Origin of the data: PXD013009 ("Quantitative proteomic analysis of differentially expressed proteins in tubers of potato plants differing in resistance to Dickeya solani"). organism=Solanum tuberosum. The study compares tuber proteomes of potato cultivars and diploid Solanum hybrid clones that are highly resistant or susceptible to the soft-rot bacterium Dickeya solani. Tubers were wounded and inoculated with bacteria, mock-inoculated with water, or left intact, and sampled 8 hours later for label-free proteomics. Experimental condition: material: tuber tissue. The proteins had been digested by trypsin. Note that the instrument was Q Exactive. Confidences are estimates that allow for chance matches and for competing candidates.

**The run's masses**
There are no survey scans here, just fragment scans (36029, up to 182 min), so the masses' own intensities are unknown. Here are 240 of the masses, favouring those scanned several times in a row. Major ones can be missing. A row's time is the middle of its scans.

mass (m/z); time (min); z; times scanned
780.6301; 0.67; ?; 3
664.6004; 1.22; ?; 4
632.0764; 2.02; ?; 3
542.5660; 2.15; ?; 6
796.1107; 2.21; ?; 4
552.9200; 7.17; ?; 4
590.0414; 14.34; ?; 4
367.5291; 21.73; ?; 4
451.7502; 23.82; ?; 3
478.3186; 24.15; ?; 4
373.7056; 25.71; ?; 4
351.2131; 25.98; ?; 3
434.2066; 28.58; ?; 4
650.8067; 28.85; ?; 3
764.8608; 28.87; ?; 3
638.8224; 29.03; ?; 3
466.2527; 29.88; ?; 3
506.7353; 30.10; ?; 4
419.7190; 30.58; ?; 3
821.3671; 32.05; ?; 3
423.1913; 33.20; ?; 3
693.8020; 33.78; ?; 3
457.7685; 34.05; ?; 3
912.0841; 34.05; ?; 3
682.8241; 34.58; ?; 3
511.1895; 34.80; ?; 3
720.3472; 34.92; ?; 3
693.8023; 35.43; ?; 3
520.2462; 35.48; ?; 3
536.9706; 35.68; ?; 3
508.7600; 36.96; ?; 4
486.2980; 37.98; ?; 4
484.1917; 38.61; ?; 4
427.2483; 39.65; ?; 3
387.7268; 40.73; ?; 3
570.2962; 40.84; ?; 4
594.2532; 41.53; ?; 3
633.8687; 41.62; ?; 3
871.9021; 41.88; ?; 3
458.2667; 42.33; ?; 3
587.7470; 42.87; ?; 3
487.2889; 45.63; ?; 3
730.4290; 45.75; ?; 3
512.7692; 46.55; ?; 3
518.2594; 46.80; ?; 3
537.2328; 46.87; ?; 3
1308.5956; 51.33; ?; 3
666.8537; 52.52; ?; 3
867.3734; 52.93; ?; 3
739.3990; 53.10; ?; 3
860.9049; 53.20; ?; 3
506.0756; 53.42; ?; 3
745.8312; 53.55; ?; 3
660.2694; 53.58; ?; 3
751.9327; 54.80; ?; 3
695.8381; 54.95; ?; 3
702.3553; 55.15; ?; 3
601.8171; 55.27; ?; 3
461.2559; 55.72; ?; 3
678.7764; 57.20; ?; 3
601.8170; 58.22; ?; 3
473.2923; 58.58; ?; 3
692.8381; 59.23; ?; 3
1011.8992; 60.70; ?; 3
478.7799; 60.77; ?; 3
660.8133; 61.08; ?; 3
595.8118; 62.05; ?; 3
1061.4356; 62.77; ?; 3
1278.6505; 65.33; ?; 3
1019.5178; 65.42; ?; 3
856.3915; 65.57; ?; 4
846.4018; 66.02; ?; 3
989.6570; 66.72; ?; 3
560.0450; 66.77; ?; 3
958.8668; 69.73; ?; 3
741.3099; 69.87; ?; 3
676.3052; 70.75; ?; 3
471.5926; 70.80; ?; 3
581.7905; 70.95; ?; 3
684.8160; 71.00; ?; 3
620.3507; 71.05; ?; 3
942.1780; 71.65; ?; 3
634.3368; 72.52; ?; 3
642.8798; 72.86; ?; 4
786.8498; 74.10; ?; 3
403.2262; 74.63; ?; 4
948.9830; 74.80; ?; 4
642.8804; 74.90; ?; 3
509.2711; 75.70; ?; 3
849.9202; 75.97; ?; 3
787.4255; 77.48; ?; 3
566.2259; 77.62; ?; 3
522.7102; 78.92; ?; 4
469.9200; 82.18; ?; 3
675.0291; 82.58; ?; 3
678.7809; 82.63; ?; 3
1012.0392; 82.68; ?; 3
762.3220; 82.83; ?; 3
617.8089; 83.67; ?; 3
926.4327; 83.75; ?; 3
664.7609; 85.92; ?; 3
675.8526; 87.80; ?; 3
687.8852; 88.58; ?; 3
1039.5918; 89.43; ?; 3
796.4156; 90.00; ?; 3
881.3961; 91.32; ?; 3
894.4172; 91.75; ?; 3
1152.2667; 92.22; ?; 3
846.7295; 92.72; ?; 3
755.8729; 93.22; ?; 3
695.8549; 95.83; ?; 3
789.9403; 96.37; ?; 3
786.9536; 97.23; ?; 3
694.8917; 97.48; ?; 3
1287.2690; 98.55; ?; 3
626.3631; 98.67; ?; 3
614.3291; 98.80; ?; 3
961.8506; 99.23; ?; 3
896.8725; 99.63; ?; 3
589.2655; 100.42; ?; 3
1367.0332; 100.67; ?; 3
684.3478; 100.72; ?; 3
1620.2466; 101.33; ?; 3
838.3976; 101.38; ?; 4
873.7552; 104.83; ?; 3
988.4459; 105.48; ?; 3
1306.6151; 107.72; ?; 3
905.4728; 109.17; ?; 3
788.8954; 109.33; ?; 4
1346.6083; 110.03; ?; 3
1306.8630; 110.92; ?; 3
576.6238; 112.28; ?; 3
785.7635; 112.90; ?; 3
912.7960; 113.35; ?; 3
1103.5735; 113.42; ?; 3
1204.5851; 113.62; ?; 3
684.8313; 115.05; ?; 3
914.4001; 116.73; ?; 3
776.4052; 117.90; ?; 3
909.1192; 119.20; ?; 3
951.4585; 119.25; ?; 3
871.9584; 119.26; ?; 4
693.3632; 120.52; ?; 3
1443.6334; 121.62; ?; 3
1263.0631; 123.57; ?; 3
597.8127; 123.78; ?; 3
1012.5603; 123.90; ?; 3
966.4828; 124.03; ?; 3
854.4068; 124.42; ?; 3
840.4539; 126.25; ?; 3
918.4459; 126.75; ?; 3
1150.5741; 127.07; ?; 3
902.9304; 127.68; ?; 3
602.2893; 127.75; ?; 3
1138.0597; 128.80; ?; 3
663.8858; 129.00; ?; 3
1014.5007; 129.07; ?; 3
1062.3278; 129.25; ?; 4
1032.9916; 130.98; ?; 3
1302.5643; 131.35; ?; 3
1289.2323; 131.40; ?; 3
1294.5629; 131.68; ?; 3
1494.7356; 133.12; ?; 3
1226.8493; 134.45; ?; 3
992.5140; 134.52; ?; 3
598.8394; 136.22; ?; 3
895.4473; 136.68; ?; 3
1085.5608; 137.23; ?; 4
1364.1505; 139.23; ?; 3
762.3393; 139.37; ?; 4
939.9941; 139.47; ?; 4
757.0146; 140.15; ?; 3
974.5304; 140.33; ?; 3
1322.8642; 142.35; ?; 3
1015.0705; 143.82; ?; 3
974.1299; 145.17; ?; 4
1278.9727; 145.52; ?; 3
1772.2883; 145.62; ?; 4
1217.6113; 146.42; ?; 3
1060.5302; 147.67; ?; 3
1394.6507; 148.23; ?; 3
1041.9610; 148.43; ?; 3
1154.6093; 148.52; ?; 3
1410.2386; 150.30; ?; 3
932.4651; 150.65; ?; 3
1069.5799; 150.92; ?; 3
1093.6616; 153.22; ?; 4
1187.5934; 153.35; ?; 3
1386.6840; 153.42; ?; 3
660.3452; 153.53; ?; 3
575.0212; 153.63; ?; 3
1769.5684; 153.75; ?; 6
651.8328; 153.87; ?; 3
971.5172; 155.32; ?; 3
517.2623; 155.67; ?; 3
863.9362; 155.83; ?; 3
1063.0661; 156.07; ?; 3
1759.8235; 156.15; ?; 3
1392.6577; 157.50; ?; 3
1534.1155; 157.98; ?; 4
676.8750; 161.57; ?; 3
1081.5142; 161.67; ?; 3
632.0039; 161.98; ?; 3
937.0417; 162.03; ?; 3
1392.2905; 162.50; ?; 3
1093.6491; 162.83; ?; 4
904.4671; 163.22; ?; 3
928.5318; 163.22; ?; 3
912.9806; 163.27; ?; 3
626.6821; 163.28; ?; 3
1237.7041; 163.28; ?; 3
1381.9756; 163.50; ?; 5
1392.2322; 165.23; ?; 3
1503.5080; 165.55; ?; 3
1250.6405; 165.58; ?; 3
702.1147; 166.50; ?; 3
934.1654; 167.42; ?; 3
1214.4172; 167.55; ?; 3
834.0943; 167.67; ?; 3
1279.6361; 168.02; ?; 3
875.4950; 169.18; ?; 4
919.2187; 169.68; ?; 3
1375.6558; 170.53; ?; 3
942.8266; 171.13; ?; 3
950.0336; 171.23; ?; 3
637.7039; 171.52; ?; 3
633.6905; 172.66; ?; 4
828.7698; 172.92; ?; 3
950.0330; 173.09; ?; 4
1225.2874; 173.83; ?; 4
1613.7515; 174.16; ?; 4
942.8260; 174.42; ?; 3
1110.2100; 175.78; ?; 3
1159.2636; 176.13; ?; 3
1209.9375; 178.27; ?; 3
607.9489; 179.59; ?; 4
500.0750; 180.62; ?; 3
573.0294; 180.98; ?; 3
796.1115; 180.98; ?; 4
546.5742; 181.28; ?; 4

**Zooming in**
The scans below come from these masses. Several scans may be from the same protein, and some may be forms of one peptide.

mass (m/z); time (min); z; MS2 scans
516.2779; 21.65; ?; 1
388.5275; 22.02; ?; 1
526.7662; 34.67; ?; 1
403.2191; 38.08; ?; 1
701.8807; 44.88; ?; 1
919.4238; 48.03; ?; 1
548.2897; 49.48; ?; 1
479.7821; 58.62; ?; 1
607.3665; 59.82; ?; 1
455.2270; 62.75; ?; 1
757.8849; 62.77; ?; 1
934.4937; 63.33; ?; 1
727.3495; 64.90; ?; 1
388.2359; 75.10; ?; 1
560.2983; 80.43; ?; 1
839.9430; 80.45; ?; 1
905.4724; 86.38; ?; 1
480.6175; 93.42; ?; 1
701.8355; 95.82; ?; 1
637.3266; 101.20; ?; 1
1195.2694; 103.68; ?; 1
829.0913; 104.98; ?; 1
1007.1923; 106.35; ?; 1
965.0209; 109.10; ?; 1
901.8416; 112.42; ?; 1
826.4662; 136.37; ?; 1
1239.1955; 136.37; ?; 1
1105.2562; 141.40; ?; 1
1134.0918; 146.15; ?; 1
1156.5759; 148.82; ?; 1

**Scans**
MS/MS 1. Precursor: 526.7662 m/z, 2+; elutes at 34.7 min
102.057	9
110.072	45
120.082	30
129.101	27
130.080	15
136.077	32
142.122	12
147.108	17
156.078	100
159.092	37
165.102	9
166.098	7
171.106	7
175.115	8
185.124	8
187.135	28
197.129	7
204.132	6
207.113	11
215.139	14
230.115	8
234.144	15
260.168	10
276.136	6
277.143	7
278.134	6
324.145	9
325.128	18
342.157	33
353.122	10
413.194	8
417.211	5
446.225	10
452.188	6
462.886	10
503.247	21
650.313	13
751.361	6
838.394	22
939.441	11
Marked peaks:
y2 +SK: 234.144
y4 +PD: 446.225
y5 +G: 503.247
y6 +F: 650.313
y7 +T: 751.361
y8 +S: 838.394
y9 +T: 939.441
b2 +IT: 215.139
y1-H2O: 129.101
b2-H2O: 197.129
imm(F): 120.082
Match: ITSTFGPDSK
Confidence: very high
Source protein: Aspartyl aminopeptidase (LOC102588156, M1B818)

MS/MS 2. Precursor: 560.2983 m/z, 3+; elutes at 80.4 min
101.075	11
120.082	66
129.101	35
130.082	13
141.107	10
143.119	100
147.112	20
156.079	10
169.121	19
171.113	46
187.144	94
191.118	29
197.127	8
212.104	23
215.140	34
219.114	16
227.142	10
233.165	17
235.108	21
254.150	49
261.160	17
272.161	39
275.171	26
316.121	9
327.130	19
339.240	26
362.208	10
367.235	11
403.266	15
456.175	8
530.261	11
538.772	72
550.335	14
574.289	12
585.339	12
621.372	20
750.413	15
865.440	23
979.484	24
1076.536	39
Marked peaks:
y1 +K: 147.112
y3 +GA: 275.171
y4 +K: 403.266
y5 +F: 550.335
y6 +A: 621.372
y7 +E: 750.413
y8 +D: 865.440
y9 +N: 979.484
y10 +P: 1076.536
y10^2: 538.772
y11^2 +A: 574.289
b2 +GL: 171.113
b3 +T: 272.161
y1-H2O: 129.101
y10-NH3^2: 530.261
b3-H2O: 254.150
b4-H2O: 367.235
b6-H2O: 585.339
a2: 143.119
int(LT-CO): 187.144
int(FA-CO): 191.118
int(LT-H2O): 197.127
int(PN): 212.104
int(LT): 215.140
int(FA): 219.114
int(IF-CO): 233.165
int(IF): 261.160
int(PND): 327.130
int(TIF): 362.208
int(PNDE): 456.175
imm(F): 120.082
Match: GLTIFAPNDEAFKGAK
Confidence: very high
Source protein: FAS1 domain-containing protein (KY290_002198, A0ABQ7WPW2)

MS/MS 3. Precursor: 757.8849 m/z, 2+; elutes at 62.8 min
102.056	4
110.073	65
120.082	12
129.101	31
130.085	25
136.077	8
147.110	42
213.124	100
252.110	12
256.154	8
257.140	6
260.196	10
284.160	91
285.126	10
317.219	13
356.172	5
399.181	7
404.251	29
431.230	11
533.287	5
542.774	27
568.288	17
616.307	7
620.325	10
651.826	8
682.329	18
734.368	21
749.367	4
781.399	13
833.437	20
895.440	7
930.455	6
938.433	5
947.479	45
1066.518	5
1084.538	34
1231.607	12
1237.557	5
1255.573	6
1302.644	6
Marked peaks:
y1 +K: 147.110
y2 +L: 260.196
y3 +G: 317.219
y4 +S: 404.251
y6 +SE: 620.325
y7 +N: 734.368
y8 +V: 833.437
y9 +N: 947.479
y10 +H: 1084.538
y10^2: 542.774
y11 +F: 1231.607
y11^2: 616.307
y12 +A: 1302.644
y12^2: 651.826
b2 +(+42.01)-AV: 213.124
b3 +A: 284.160
b4 +F: 431.230
b5 +H: 568.288
b6 +N: 682.329
b7 +V: 781.399
b8 +N: 895.440
b12: 1255.573
y1-H2O: 129.101
y1-NH3: 130.085
y9-NH3: 930.455
y10-H2O: 1066.518
b12-H2O: 1237.557
parent-NH3^2: 749.367
int(HN): 252.110
int(AFH): 356.172
imm(E): 102.056
imm(H): 110.073
imm(F): 120.082
Match: (+42.01)-AVAFHNVNSESGLK
Confidence: very high
Source protein: Translation elongation factor EF1B beta/delta subunit guanine nucleotide exchange domain-containing protein (KY290_002511, A0ABQ7WQA1)

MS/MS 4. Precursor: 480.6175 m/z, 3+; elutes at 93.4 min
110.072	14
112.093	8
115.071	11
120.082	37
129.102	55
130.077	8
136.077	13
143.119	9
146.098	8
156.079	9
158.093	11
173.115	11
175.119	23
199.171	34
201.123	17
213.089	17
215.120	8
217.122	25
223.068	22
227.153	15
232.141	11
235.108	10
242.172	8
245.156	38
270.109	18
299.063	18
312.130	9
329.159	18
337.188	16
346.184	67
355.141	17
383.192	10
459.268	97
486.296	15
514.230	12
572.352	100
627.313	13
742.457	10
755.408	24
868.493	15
Marked peaks:
y1 +R: 175.119
y2 +G: 232.141
y3 +N: 346.184
y4 +I: 459.268
y5 +L: 572.352
y7 +GI: 742.457
b7: 755.408
b8 +I: 868.493
y1-NH3: 158.093
y3-NH3: 329.159
int(PDG): 270.109
int(PDGI): 383.192
int(PFPDG): 514.230
int(PFPDGI): 627.313
imm(F): 120.082
Match: KLPFPDGILINGR
Confidence: very high
Source protein: Multicopper oxidase (KY290_023668, A0ABQ7V7X5)

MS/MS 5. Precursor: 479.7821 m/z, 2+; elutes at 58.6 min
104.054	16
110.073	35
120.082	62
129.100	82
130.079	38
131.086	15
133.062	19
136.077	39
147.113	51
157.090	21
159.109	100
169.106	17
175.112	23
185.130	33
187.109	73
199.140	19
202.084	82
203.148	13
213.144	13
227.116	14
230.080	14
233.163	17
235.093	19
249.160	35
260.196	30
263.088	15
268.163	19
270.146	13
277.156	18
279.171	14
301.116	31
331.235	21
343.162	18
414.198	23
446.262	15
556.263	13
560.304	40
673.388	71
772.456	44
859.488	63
Marked peaks:
y1 +K: 147.113
y2 +L: 260.196
y3 +A: 331.235
y4 +D: 446.262
y5 +N: 560.304
y6 +L: 673.388
y7 +V: 772.456
y8 +S: 859.488
b2 +VS: 187.109
b3-H2O: 268.163
int(NDA): 301.116
int(LND): 343.162
int(LNDA): 414.198
Match: VSVLNDALK
Confidence: very high
Source protein: Small ribosomal subunit protein uS8c (KY290_028224, A0ABQ7UHA2)

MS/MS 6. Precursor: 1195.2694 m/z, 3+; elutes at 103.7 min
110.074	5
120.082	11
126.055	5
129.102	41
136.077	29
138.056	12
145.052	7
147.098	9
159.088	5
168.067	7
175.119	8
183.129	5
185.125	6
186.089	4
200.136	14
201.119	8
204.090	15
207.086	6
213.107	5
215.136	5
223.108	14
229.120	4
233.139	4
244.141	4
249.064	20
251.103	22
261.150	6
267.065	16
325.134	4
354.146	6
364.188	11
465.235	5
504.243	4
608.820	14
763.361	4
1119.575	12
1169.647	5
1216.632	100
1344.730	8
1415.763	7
Marked peaks:
y1 +R: 175.119
y10: 1119.575
y11 +P: 1216.632
y11^2: 608.820
y12 +K: 1344.730
y13 +A: 1415.763
b2 +SY: 251.103
b3 +I: 364.188
b4 +T: 465.235
b5-H2O: 504.243
b14-H2O^2: 763.361
a2: 223.108
int(NA): 186.089
int(DI): 229.120
imm(Y): 136.077
Match: SYITGYQASKDDITVYSYLAKPPSAEYVNALR
Confidence: high
Source protein: Translation elongation factor EF1B beta/delta subunit guanine nucleotide exchange domain-containing protein (KY290_002511, A0ABQ7WQA1)

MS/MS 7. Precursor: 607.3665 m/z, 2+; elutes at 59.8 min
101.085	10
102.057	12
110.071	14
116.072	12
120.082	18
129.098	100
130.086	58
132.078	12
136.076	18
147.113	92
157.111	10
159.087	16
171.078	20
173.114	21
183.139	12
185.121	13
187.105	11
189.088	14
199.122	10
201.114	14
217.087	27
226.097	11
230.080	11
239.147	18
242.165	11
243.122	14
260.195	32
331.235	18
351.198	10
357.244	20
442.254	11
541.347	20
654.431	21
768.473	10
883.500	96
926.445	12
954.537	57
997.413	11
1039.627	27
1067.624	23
Compared with scan 5, this peptide measures about 255.17 Da heavier. The peaks in common include scan 5's y1, y2 and y3.
Marked peaks:
y1 +K: 147.113
y2 +L: 260.195
y3 +A: 331.235
b5: 541.347
b6 +L: 654.431
b7 +N: 768.473
b8 +D: 883.500
b8^2: 442.254
b9 +A: 954.537
b10 +L: 1067.624
y1-NH3: 130.086
a10: 1039.627
Match: VRVSVLNDALK
Confidence: very high
Source protein: Small ribosomal subunit protein uS8c (KY290_028224, A0ABQ7UHA2)

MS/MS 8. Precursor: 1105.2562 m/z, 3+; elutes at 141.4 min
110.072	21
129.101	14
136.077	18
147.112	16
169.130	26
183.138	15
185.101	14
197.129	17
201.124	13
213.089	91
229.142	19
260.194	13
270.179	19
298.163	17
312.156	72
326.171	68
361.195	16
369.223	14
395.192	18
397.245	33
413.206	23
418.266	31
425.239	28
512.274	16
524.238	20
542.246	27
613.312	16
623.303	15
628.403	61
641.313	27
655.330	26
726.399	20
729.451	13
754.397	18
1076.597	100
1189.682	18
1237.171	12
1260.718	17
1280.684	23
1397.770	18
Marked peaks:
y1 +K: 147.112
y2 +L: 260.194
y4 +GT: 418.266
y6 +PI: 628.403
y7 +T: 729.451
y10 +PSY: 1076.597
y11 +I: 1189.682
y12 +A: 1260.718
y13 +H: 1397.770
y23^2: 1237.171
y24^2 +S: 1280.684
b2 +VP: 197.129
b3 +D: 312.156
b4 +L: 425.239
b5 +S: 512.274
b6 +E: 641.313
b7 +L: 754.397
y1-H2O: 129.101
y4-NH3^2: 201.124
b6-H2O: 623.303
a4: 397.245
a7: 726.399
int(PD): 213.089
int(PDL): 326.171
int(PDLSE): 542.246
int(PDLSEL): 655.330
imm(H): 110.072
imm(Y): 136.077
Match: VPDLSELSSADVVSLLQYHAIPSYTPIGTLK
Confidence: very high
Source protein: FAS1 domain-containing protein (KY290_002198, A0ABQ7WPW2)

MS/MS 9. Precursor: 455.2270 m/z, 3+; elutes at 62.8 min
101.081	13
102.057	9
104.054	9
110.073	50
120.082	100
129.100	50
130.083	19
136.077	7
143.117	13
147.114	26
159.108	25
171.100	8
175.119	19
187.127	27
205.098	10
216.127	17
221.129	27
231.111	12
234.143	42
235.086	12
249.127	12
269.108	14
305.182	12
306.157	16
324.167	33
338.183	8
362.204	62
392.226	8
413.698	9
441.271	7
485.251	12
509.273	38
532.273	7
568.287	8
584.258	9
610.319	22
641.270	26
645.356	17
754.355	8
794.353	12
Marked peaks:
y1 +K: 147.114
y2 +S: 234.143
y3 +A: 305.182
y4 +G: 362.204
y5 +F: 509.273
y6 +T: 610.319
b3 +SVH: 324.167
b5 +ME: 584.258
b6 +G: 641.270
b7 +L: 754.355
b3-H2O: 306.157
int(FG): 205.098
int(HM): 269.108
imm(M): 104.054
imm(H): 110.073
imm(F): 120.082
Match: SVHMEGLTFGASK
Confidence: very high
Source protein: Translation elongation factor EF1B beta/delta subunit guanine nucleotide exchange domain-containing protein (KY290_002511, A0ABQ7WQA1)

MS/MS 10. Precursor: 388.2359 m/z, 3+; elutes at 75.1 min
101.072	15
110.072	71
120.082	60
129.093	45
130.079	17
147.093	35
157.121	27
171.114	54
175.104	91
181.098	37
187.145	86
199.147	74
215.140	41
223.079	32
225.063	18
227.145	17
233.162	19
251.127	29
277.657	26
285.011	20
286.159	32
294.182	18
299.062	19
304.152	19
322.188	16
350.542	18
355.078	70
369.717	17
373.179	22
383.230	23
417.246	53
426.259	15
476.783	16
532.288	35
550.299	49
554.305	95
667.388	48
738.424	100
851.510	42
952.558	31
Marked peaks:
y3 +LER: 417.246
y4 +H: 554.305
y4^2: 277.657
y5 +I: 667.388
y6 +A: 738.424
y6^2: 369.717
y7 +L: 851.510
y7^2: 426.259
y8 +T: 952.558
y8^2: 476.783
y9^3 +P: 350.542
b3-H2O: 294.182
int(AIH): 322.188
int(PTLA): 383.230
imm(H): 110.072
Match: IPTLAIHLER
Confidence: very high
Source protein: Aspartyl aminopeptidase (LOC102588156, M1B818)

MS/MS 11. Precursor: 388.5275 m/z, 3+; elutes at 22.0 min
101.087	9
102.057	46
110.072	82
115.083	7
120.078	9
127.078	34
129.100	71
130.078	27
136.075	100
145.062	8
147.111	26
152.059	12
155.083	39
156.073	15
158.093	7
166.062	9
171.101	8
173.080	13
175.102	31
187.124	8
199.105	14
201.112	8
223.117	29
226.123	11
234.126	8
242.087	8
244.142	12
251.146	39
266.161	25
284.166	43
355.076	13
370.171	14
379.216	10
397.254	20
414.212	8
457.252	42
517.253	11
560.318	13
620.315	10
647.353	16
Marked peaks:
y1 +K: 147.111
y2 +H: 284.166
y3 +L: 397.254
y4 +Y: 560.318
y5 +S: 647.353
y2-H2O: 266.161
b4-H2O: 370.171
int(YLH): 414.212
imm(H): 110.072
imm(Y): 136.075
Match: KDGSESYLHK
Confidence: very high
Source protein: Aspartyl aminopeptidase (LOC102588156, M1B818)

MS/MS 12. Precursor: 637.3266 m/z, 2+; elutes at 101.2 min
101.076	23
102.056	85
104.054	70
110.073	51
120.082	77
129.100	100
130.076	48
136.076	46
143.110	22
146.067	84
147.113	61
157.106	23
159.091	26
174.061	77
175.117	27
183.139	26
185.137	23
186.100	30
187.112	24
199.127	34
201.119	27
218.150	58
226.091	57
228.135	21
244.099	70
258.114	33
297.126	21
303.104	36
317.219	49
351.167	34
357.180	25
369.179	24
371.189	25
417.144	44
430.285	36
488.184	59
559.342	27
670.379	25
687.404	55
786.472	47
Marked peaks:
y1 +K: 147.113
y2 +A: 218.150
y3 +V: 317.219
y5 +EI: 559.342
y6 +Q: 687.404
y7 +V: 786.472
b1 +(+42.01)-M: 174.061
b2 +E: 303.104
b3 +N: 417.144
b4 +A: 488.184
y6-NH3: 670.379
int(VQE): 357.180
imm(E): 102.056
imm(M): 104.054
Match: (+42.01)-MENAVQEIVAK
Confidence: very high
Source protein: Thioredoxin domain-containing protein (KY290_006835, A0ABQ7W5S4)

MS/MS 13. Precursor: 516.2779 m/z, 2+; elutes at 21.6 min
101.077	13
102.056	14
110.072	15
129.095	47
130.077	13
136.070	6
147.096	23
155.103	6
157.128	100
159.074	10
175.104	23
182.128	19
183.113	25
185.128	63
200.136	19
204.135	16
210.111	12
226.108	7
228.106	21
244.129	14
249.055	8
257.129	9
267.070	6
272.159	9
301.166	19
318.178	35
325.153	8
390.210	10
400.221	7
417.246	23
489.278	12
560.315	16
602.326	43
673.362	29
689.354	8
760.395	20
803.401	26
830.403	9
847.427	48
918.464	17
Marked peaks:
y2 +GK: 204.135
y3 +N: 318.178
y4 +V: 417.246
y6 +GQ: 602.326
y7 +A: 673.362
y8 +S: 760.395
y9 +S: 847.427
y10 +A: 918.464
b2 +LA: 185.128
b3 +S: 272.159
y4-NH3: 400.221
y9-NH3: 830.403
Match: LASSAGQVNGK
Confidence: very high
Source protein: Multicopper oxidase (KY290_023668, A0ABQ7V7X5)

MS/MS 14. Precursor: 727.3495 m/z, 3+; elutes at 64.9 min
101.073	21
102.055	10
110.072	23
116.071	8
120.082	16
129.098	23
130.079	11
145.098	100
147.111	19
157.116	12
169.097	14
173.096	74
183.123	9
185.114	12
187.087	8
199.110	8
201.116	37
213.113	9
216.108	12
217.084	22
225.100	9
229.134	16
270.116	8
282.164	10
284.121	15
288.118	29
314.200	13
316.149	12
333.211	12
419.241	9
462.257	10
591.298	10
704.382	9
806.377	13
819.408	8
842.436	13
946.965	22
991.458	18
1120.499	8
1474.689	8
Marked peaks:
y1 +K: 147.111
y3 +SV: 333.211
y4 +E: 462.257
y5 +E: 591.298
y6 +L: 704.382
y7 +D: 819.408
y9 +GD: 991.458
y10 +E: 1120.499
y14: 1474.689
y15^2 +H: 806.377
y18^2 +PAI: 946.965
b3 +TAD: 288.118
a2: 145.098
int(PA): 169.097
int(ES): 217.084
int(HS): 225.100
int(ADP): 284.121
int(ESV): 316.149
int(PAIH): 419.241
imm(E): 102.055
imm(H): 110.072
Match: TADPAIHSGPLEGDDLEESVK
Confidence: very high
Source protein: Uncharacterized protein (KY290_037498, A0ABQ7TWB7)

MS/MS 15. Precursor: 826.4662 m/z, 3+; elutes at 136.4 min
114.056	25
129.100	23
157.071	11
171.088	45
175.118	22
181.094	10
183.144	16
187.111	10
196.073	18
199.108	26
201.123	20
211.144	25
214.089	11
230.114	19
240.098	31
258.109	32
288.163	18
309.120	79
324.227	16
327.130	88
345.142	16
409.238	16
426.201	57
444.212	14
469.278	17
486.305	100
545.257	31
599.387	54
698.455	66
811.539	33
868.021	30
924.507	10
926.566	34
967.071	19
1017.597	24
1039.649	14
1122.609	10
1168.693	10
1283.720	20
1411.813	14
Marked peaks:
y1 +R: 175.118
y4 +PTI: 486.305
y5 +I: 599.387
y6 +V: 698.455
y7 +I: 811.539
y8 +D: 926.566
y9 +L: 1039.649
y10 +E: 1168.693
y11 +D: 1283.720
y12 +K: 1411.813
y15^2 +PLL: 868.021
y17^2 +PT: 967.071
y18^2 +T: 1017.597
b1 +(+42.01)-A: 114.056
b3 +GS: 258.109
b4 +S: 345.142
b5 +V: 444.212
b6 +T: 545.257
y4-NH3: 469.278
b3-H2O: 240.098
b4-H2O: 327.130
b5-H2O: 426.201
a3: 230.114
int(TP): 199.108
int(VT): 201.123
int(PL): 211.144
int(PLL): 324.227
Match: (+42.01)-AGSSVTPTPLLKDELDIVIPTIR
Confidence: very high
Source protein: UDP-arabinopyranose mutase (LOC102601908, Q38M71)

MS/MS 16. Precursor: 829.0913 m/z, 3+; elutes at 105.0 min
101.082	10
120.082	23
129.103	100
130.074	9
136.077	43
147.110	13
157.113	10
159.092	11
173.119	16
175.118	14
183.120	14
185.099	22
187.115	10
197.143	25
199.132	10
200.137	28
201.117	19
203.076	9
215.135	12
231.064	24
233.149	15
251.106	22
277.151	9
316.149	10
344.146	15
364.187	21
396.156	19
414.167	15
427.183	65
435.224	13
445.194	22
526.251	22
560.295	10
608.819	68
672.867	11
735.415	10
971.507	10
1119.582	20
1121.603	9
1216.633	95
Against scan 6, the neutral mass is about 1098.53 Da lighter. The peaks in common include scan 6's y1, y10, y11 and y11^2.
Marked peaks:
y1 +R: 175.118
y6: 735.415
y10: 1119.582
y10^2: 560.295
y11 +P: 1216.633
y11^2: 608.819
y12^2 +K: 672.867
y17^2: 971.507
b2 +DD: 231.064
b3 +I: 344.146
b4 +T: 445.194
b4-H2O: 427.183
b5-H2O: 526.251
a3: 316.149
int(TVY): 364.187
int(YSY-H2O): 396.156
int(YSY): 414.167
int(SYLA): 435.224
imm(Y): 136.077
Match: DDITVYSYLAKPPSAEYVNALR
Confidence: high
Source protein: Translation elongation factor EF1B beta/delta subunit guanine nucleotide exchange domain-containing protein (KY290_002511, A0ABQ7WQA1)

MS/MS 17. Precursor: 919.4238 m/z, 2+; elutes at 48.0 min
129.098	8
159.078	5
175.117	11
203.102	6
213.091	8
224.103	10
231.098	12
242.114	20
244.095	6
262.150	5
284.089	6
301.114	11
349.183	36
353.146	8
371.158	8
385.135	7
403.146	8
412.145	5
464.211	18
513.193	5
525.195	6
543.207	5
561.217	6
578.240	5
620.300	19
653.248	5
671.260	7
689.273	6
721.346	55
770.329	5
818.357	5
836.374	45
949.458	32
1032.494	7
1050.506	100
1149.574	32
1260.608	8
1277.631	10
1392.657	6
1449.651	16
Marked peaks:
y1 +R: 175.117
y2 +S: 262.150
y3 +S: 349.183
y4 +D: 464.211
y6 +GV: 620.300
y7 +T: 721.346
y8 +D: 836.374
y9 +L: 949.458
y10 +T: 1050.506
y11 +V: 1149.574
y12 +Q: 1277.631
y13 +D: 1392.657
b2 +AS: 159.078
b6: 561.217
b7 +Q: 689.273
y8-H2O: 818.357
y10-H2O: 1032.494
y12-NH3: 1260.608
b3-H2O: 242.114
b4-H2O: 371.158
b6-H2O: 543.207
b7-H2O: 671.260
b8-H2O: 770.329
int(TE-CO): 203.102
int(TE): 231.098
int(GDQ): 301.114
int(TEGD): 403.146
Match: ASTEGDQVTLDTGVDSSR
Confidence: very high
Source protein: FAS1 domain-containing protein (KY290_002198, A0ABQ7WPW2)

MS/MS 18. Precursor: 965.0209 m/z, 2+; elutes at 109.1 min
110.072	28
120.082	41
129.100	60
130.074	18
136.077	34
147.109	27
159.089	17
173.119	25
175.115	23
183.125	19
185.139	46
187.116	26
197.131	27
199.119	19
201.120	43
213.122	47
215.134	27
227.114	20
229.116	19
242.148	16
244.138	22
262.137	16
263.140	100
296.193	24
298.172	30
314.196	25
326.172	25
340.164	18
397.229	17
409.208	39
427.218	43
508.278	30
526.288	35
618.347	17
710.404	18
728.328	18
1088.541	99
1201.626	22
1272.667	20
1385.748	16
Marked peaks:
y2 +DK: 262.137
y6: 618.347
y11: 1088.541
y12 +L: 1201.626
y13 +A: 1272.667
y14 +L: 1385.748
b3-H2O: 326.172
b4-H2O: 427.218
b5-H2O: 526.288
b7-H2O: 710.404
int(PNGA): 340.164
Match: ETITVLALPNGAMSAVVDK
Confidence: high
Source protein: FAS1 domain-containing protein (KY290_002198, A0ABQ7WPW2)

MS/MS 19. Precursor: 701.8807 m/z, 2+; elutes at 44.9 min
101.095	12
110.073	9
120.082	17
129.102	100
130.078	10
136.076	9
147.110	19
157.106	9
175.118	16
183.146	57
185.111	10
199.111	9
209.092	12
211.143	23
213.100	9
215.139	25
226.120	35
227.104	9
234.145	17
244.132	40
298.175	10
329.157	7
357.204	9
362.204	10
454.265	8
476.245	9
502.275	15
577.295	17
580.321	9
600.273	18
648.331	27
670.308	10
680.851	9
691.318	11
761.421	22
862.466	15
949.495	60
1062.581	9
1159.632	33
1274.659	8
Marked peaks:
y1 +K: 147.110
y2 +S: 234.145
y4 +GA: 362.204
y5 +N: 476.245
y6 +T: 577.295
y7 +A: 648.331
y8 +L: 761.421
y9 +T: 862.466
y10 +S: 949.495
y11 +I: 1062.581
y12 +P: 1159.632
y12^2: 580.321
y13 +D: 1274.659
b2 +KD: 244.132
b4 +PI: 454.265
y1-H2O: 129.102
b2-H2O: 226.120
b2-NH3: 227.104
int(PI): 211.143
int(TL): 215.139
int(PIS): 298.175
Match: KDPISTLATNGASK
Confidence: very high
Source protein: FAS1 domain-containing protein (KY290_002198, A0ABQ7WPW2)

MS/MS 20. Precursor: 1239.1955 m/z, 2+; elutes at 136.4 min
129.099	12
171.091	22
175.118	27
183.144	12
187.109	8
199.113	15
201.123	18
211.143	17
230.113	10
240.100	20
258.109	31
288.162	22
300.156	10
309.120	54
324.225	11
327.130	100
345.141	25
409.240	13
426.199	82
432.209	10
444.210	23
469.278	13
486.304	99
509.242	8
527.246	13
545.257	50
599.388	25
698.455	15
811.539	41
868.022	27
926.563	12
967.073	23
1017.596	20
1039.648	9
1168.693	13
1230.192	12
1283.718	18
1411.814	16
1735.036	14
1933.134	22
The same neutral mass as scan 15, in a different charge state and at about the same time. The peaks in common include that scan's y8, y9, y10, y11, y12, y15^2, y17^2 and y18^2.
Marked peaks:
y1 +R: 175.118
y4 +PTI: 486.304
y5 +I: 599.388
y6 +V: 698.455
y7 +I: 811.539
y8 +D: 926.563
y9 +L: 1039.648
y10 +E: 1168.693
y11 +D: 1283.718
y12 +K: 1411.814
y15 +PLL: 1735.036
y15^2: 868.022
y17 +PT: 1933.134
y17^2: 967.073
y18^2 +T: 1017.596
b3 +(+42.01)-AGS: 258.109
b4 +S: 345.141
b5 +V: 444.210
b6 +T: 545.257
y4-NH3: 469.278
b3-H2O: 240.100
b4-H2O: 327.130
b5-H2O: 426.199
b6-H2O: 527.246
a3: 230.113
parent-H2O^2: 1230.192
int(SV): 187.109
int(VT): 201.123
int(PL): 211.143
int(TPT): 300.156
Match: (+42.01)-AGSSVTPTPLLKDELDIVIPTIR
Confidence: very high
Source protein: UDP-arabinopyranose mutase (LOC102601908, Q38M71)

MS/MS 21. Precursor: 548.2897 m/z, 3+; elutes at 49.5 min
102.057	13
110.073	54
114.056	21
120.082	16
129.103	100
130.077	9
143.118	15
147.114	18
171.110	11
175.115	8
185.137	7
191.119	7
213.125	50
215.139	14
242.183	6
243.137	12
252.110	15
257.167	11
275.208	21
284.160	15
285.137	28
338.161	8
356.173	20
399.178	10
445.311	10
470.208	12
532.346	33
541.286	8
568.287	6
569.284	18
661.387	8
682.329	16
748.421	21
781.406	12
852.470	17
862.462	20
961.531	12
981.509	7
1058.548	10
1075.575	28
Relative to scan 3, this peptide measures about 128.09 Da heavier. Recurring here: scan 3's b2, b3, b5, b6, b7 and y1. Moved by the same mass: that scan's y3 to 445.311 (y4 here), y4 to 532.346 (y5 here), y6 to 748.421 (y7 here), y7 to 862.462 (y8 here), y8 to 961.531 (y9 here).
Marked peaks:
y1 +K: 147.114
y2 +K: 275.208
y4 +GL: 445.311
y5 +S: 532.346
y6 +E: 661.387
y7 +S: 748.421
y8 +N: 862.462
y9 +V: 961.531
y10 +N: 1075.575
b1 +(+42.01)-A: 114.056
b2 +V: 213.125
b3 +A: 284.160
b5 +FH: 568.287
b6 +N: 682.329
b7 +V: 781.406
y1-H2O: 129.103
y10-NH3: 1058.548
int(HN): 252.110
int(FH): 285.137
int(AFH): 356.173
int(FHN): 399.178
imm(H): 110.073
imm(F): 120.082
Match: (+42.01)-AVAFHNVNSESGLKK
Confidence: very high
Source protein: Translation elongation factor EF1B beta/delta subunit guanine nucleotide exchange domain-containing protein (KY290_002511, A0ABQ7WQA1)

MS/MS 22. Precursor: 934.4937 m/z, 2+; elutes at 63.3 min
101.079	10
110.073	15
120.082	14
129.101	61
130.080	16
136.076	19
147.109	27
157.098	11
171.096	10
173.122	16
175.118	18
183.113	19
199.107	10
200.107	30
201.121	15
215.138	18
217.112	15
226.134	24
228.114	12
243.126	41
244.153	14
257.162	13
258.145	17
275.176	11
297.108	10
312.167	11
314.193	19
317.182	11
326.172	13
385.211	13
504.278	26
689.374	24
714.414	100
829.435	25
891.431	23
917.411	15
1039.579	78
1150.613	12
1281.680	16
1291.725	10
Marked peaks:
y4: 504.278
y6 +PL: 714.414
y7 +D: 829.435
y9 +PI: 1039.579
y11 +NQ: 1281.680
y1-H2O: 129.101
y2-H2O: 257.162
y2-NH3: 258.145
y10-NH3: 1150.613
a2: 215.138
int(PID): 326.172
Match: IESTGVNQPIDPLTQQK
Confidence: high
Source protein: Uncharacterized protein (KY290_037498, A0ABQ7TWB7)

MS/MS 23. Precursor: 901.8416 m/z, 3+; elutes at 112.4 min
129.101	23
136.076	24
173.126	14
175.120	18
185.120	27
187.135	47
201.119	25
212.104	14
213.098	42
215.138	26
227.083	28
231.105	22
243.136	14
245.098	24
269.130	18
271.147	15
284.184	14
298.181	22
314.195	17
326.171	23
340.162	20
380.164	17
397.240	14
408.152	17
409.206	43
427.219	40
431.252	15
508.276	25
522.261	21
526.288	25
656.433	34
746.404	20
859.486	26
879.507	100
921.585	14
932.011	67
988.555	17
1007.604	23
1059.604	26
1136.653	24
Marked peaks:
y6: 656.433
y8 +KH: 921.585
y18^2: 932.011
y19^2 +L: 988.555
y1-H2O: 129.101
y4-NH3^2: 215.138
b3-H2O: 326.171
b4-H2O: 427.219
b5-H2O: 526.288
int(PNGA): 340.162
Match: ETITVLALPNGAMSAVVDKHPLSVIK
Confidence: low
Source protein: FAS1 domain-containing protein (KY290_002198, A0ABQ7WPW2), if the peptide is right

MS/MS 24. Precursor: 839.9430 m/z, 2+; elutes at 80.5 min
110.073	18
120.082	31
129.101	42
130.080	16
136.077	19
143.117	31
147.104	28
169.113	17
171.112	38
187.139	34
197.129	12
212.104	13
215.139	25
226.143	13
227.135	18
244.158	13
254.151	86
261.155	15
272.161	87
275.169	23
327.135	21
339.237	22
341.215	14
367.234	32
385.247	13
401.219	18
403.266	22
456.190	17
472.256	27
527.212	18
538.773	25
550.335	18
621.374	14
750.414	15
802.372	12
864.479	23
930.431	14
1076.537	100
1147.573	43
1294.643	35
The same neutral mass as scan 2, at another charge and at about the same time. Recurring here: scan 2's b3, y3, y4, y5, y6, y7, y10 and y10^2.
Marked peaks:
y3 +GAK: 275.169
y4 +K: 403.266
y5 +F: 550.335
y6 +A: 621.374
y7 +E: 750.414
y10 +PND: 1076.537
y10^2: 538.773
y11 +A: 1147.573
y12 +F: 1294.643
b2 +GL: 171.112
b3 +T: 272.161
b4 +I: 385.247
y1-H2O: 129.101
b3-H2O: 254.151
b4-H2O: 367.234
a2: 143.117
int(LT-H2O): 197.129
int(PN): 212.104
int(LT): 215.139
int(PNDEA): 527.212
imm(F): 120.082
Match: GLTIFAPNDEAFKGAK
Confidence: very high
Source protein: FAS1 domain-containing protein (KY290_002198, A0ABQ7WPW2)

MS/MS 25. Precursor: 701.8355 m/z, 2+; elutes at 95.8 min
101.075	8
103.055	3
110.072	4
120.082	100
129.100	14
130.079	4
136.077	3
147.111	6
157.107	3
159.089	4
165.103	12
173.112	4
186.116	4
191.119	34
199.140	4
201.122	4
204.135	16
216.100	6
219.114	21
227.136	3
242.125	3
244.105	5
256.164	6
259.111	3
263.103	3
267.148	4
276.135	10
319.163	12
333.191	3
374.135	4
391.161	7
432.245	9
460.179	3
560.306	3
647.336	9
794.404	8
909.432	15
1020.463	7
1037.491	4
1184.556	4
Marked peaks:
y1 +K: 147.111
y2 +G: 204.135
y3 +D: 319.163
y4 +L: 432.245
y5 +Q: 560.306
y6 +S: 647.336
y7 +F: 794.404
y8 +D: 909.432
y9 +Q: 1037.491
y10 +F: 1184.556
b2 +AF: 219.114
y9-NH3: 1020.463
a2: 191.119
int(DF): 263.103
int(FQ): 276.135
int(FQD): 391.161
imm(F): 120.082
Match: AFFQDFSQLDGK
Confidence: very high
Source protein: Aspartyl aminopeptidase (LOC102588156, M1B818)

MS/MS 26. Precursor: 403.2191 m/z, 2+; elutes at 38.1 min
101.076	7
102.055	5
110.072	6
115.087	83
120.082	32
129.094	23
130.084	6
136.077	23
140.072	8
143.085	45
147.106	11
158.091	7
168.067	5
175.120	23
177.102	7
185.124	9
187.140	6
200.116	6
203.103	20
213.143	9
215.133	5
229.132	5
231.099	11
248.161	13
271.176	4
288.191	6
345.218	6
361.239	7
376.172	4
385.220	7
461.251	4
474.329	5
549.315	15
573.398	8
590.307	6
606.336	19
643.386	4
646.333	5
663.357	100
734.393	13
Marked peaks:
y1 +R: 175.120
y5: 549.315
y6 +G: 606.336
y7 +G: 663.357
y8 +A: 734.393
y1-NH3: 158.091
y2-NH3: 271.176
y4-NH3: 385.220
y7-NH3: 646.333
a2: 115.087
imm(F): 120.082
Match: AAGGFGGIR
Confidence: very high
Source protein: Multicopper oxidase (KY290_023668, A0ABQ7V7X5)

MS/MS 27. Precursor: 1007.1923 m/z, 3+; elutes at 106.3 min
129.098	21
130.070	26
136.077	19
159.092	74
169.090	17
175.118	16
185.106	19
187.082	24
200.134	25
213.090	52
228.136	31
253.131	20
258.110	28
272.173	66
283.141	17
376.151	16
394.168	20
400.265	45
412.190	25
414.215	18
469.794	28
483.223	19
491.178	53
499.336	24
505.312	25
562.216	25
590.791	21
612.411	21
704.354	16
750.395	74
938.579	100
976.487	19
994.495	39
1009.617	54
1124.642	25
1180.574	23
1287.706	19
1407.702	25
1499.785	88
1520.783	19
Marked peaks:
y1 +R: 175.118
y2 +P: 272.173
y3 +K: 400.265
y4 +V: 499.336
y8: 938.579
y8^2: 469.794
y9 +A: 1009.617
y9^2: 505.312
y10 +D: 1124.642
y11 +Y: 1287.706
y13 +PD: 1499.785
y13^2: 750.395
b3 +EGA: 258.110
b11: 994.495
b12 +W: 1180.574
b12^2: 590.791
b14 +LN: 1407.702
b14^2: 704.354
b15 +I: 1520.783
b6-H2O: 483.223
b11-H2O: 976.487
int(LN): 228.136
int(PDY): 376.151
int(WLN): 414.215
int(PDYD): 491.178
int(PDYDA): 562.216
imm(Y): 136.077
imm(W): 159.092
Match: EGAATAVSHGLWLNIPDYDAPTQLVKPR
Confidence: very high
Source protein: UDP-arabinopyranose mutase (LOC102601908, Q38M71)

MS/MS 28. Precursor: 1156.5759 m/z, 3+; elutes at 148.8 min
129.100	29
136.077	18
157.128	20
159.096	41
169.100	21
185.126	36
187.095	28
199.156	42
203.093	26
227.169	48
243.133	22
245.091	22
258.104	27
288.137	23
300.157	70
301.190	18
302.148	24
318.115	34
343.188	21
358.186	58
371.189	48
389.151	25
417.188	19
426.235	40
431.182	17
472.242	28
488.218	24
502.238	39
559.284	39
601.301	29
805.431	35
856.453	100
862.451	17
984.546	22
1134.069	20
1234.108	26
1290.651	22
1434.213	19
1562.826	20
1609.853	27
Marked peaks:
y3 +PGK: 301.190
y6 +SNG: 559.284
y9 +PSI: 856.453
y10 +K: 984.546
y17: 1609.853
y17^2: 805.431
y18^2 +N: 862.451
y22^2: 1134.069
y24^2 +EA: 1234.108
y25^2 +I: 1290.651
y27^2 +TW: 1434.213
b2 +LA: 185.126
b3 +D: 300.157
b4 +A: 371.189
b5 +M: 502.238
b6 +V: 601.301
int(IE): 243.133
int(TW): 288.137
int(ADAM): 389.151
int(LNPT): 426.235
Match: LADAMVTWIEAWDELNPTGEGLAKPSISNGPGK
Confidence: high
Source protein: UDP-arabinopyranose mutase (LOC102601908, Q38M71)

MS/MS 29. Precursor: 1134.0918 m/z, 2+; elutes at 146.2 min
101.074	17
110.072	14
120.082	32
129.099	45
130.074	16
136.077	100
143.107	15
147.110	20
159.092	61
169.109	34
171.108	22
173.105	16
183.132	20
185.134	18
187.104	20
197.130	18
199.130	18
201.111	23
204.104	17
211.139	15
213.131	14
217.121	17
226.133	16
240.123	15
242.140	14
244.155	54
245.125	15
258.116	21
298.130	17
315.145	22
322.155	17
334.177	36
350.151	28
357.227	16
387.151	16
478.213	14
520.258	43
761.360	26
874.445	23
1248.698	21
Marked peaks:
y11: 1248.698
b3 +GIY: 334.177
b4 +W: 520.258
int(QEE): 387.151
imm(F): 120.082
imm(Y): 136.077
imm(W): 159.092
Match: GIYWQEEIIPFFQSATLPK
Confidence: low
Source protein: UDP-arabinopyranose mutase (LOC102601908, Q38M71), if the peptide is right

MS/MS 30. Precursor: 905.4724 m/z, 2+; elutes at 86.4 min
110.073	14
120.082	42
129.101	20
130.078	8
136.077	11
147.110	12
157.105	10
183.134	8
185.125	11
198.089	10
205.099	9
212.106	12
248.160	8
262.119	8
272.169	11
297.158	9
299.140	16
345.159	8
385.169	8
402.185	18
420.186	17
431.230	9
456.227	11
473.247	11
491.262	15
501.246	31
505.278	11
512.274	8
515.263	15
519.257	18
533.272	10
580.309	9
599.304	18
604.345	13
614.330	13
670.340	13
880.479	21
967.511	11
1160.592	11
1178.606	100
Marked peaks:
y1 +K: 147.110
y2 +T: 248.160
y4 +TY: 512.274
y5 +S: 599.304
y6 +A: 670.340
y8 +PL: 880.479
y9 +S: 967.511
y11 +PN: 1178.606
b6: 519.257
y11-H2O: 1160.592
b6-H2O: 501.246
b7-H2O: 614.330
a2: 129.101
a6: 491.262
int(GF): 205.099
int(GFG): 262.119
int(PNSPLA): 580.309
imm(F): 120.082
imm(Y): 136.077
Match: VGFGSAIPNSPLASTYTK
Confidence: very high
Source protein: FAS1 domain-containing protein (KY290_002198, A0ABQ7WPW2)

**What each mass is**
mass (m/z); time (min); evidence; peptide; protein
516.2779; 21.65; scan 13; LASSAGQVNGK; Multicopper oxidase (A0ABQ7V7X5)
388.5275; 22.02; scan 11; KDGSESYLHK; Aspartyl aminopeptidase (M1B818)
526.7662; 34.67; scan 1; ITSTFGPDSK; Aspartyl aminopeptidase (M1B818)
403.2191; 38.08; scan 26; AAGGFGGIR; Multicopper oxidase (A0ABQ7V7X5)
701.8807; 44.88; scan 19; KDPISTLATNGASK; FAS1 domain-containing protein (A0ABQ7WPW2)
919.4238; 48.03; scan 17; ASTEGDQVTLDTGVDSSR; FAS1 domain-containing protein (A0ABQ7WPW2)
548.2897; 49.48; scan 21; (+42.01)-AVAFHNVNSESGLKK; Translation elongation factor EF1B beta/delta subunit guanine nucleotide exchange domain-containing protein (A0ABQ7WQA1)
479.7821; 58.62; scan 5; VSVLNDALK; Small ribosomal subunit protein uS8c (A0ABQ7UHA2)
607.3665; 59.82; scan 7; VRVSVLNDALK; Small ribosomal subunit protein uS8c (A0ABQ7UHA2)
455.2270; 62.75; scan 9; SVHMEGLTFGASK; Translation elongation factor EF1B beta/delta subunit guanine nucleotide exchange domain-containing protein (A0ABQ7WQA1)
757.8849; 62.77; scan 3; (+42.01)-AVAFHNVNSESGLK; Translation elongation factor EF1B beta/delta subunit guanine nucleotide exchange domain-containing protein (A0ABQ7WQA1)
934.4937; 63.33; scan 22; IESTGVNQPIDPLTQQK; Uncharacterized protein (A0ABQ7TWB7)
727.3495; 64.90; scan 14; TADPAIHSGPLEGDDLEESVK; Uncharacterized protein (A0ABQ7TWB7)
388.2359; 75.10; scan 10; IPTLAIHLER; Aspartyl aminopeptidase (M1B818)
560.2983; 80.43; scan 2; GLTIFAPNDEAFKGAK; FAS1 domain-containing protein (A0ABQ7WPW2)
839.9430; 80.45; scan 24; GLTIFAPNDEAFKGAK; FAS1 domain-containing protein (A0ABQ7WPW2)
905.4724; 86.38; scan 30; VGFGSAIPNSPLASTYTK; FAS1 domain-containing protein (A0ABQ7WPW2)
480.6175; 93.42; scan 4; KLPFPDGILINGR; Multicopper oxidase (A0ABQ7V7X5)
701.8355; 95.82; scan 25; AFFQDFSQLDGK; Aspartyl aminopeptidase (M1B818)
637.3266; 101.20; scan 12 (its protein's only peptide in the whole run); (+42.01)-MENAVQEIVAK; Thioredoxin domain-containing protein (A0ABQ7W5S4) (rests on one peptide)
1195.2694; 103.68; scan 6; SYITGYQASKDDITVYSYLAKPPSAEYVNALR; Translation elongation factor EF1B beta/delta subunit guanine nucleotide exchange domain-containing protein (A0ABQ7WQA1)
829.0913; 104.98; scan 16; DDITVYSYLAKPPSAEYVNALR; Translation elongation factor EF1B beta/delta subunit guanine nucleotide exchange domain-containing protein (A0ABQ7WQA1)
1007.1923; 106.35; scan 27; EGAATAVSHGLWLNIPDYDAPTQLVKPR; UDP-arabinopyranose mutase (Q38M71)
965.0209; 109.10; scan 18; ETITVLALPNGAMSAVVDK; FAS1 domain-containing protein (A0ABQ7WPW2)
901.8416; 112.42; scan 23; ETITVLALPNGAMSAVVDKHPLSVIK (uncertain); FAS1 domain-containing protein (A0ABQ7WPW2), if the peptide is right
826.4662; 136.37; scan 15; (+42.01)-AGSSVTPTPLLKDELDIVIPTIR; UDP-arabinopyranose mutase (Q38M71)
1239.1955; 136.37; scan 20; (+42.01)-AGSSVTPTPLLKDELDIVIPTIR; UDP-arabinopyranose mutase (Q38M71)
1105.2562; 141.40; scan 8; VPDLSELSSADVVSLLQYHAIPSYTPIGTLK; FAS1 domain-containing protein (A0ABQ7WPW2)
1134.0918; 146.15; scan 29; GIYWQEEIIPFFQSATLPK (uncertain); UDP-arabinopyranose mutase (Q38M71), if the peptide is right
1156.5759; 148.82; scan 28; LADAMVTWIEAWDELNPTGEGLAKPSISNGPGK; UDP-arabinopyranose mutase (Q38M71)

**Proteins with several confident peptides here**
- Scans 1, 10, 11 and 25: 4 peptides of Aspartyl aminopeptidase (LOC102588156, M1B818). These scans cover residues 135-144, 155-164, 329-338 and 467-478 of its 483 residues.
- Scans 2, 8, 17, 18, 19, 24 and 30: 6 peptides of FAS1 domain-containing protein (KY290_002198, A0ABQ7WPW2). These scans cover residues 51-69, 130-147, 214-260, 263-276 and 281-298 of its 415 residues. Scan 23 may belong here too.
- Scans 3, 6, 9, 16 and 21: 5 peptides of Translation elongation factor EF1B beta/delta subunit guanine nucleotide exchange domain-containing protein (KY290_002511, A0ABQ7WQA1). These scans cover residues 56-70, 79-110 and 222-234 of its 320 residues.
- Scans 4, 13 and 26: 3 peptides of Multicopper oxidase (KY290_023668, A0ABQ7V7X5). These scans cover residues 134-142, 184-196 and 352-362 of its 540 residues.
- Scans 5 and 7: 2 peptides of Small ribosomal subunit protein uS8c (KY290_028224, A0ABQ7UHA2). These scans cover residues 2-12 of its 147 residues.
- Scans 14 and 22: 2 peptides of Uncharacterized protein (KY290_037498, A0ABQ7TWB7). These scans cover residues 35-55 and 88-104 of its 237 residues.
- Scans 15, 20, 27 and 28: 3 peptides of UDP-arabinopyranose mutase (LOC102601908, Q38M71). These scans cover residues 2-24, 160-187 and 331-363 of its 363 residues. Scan 29 may belong here too.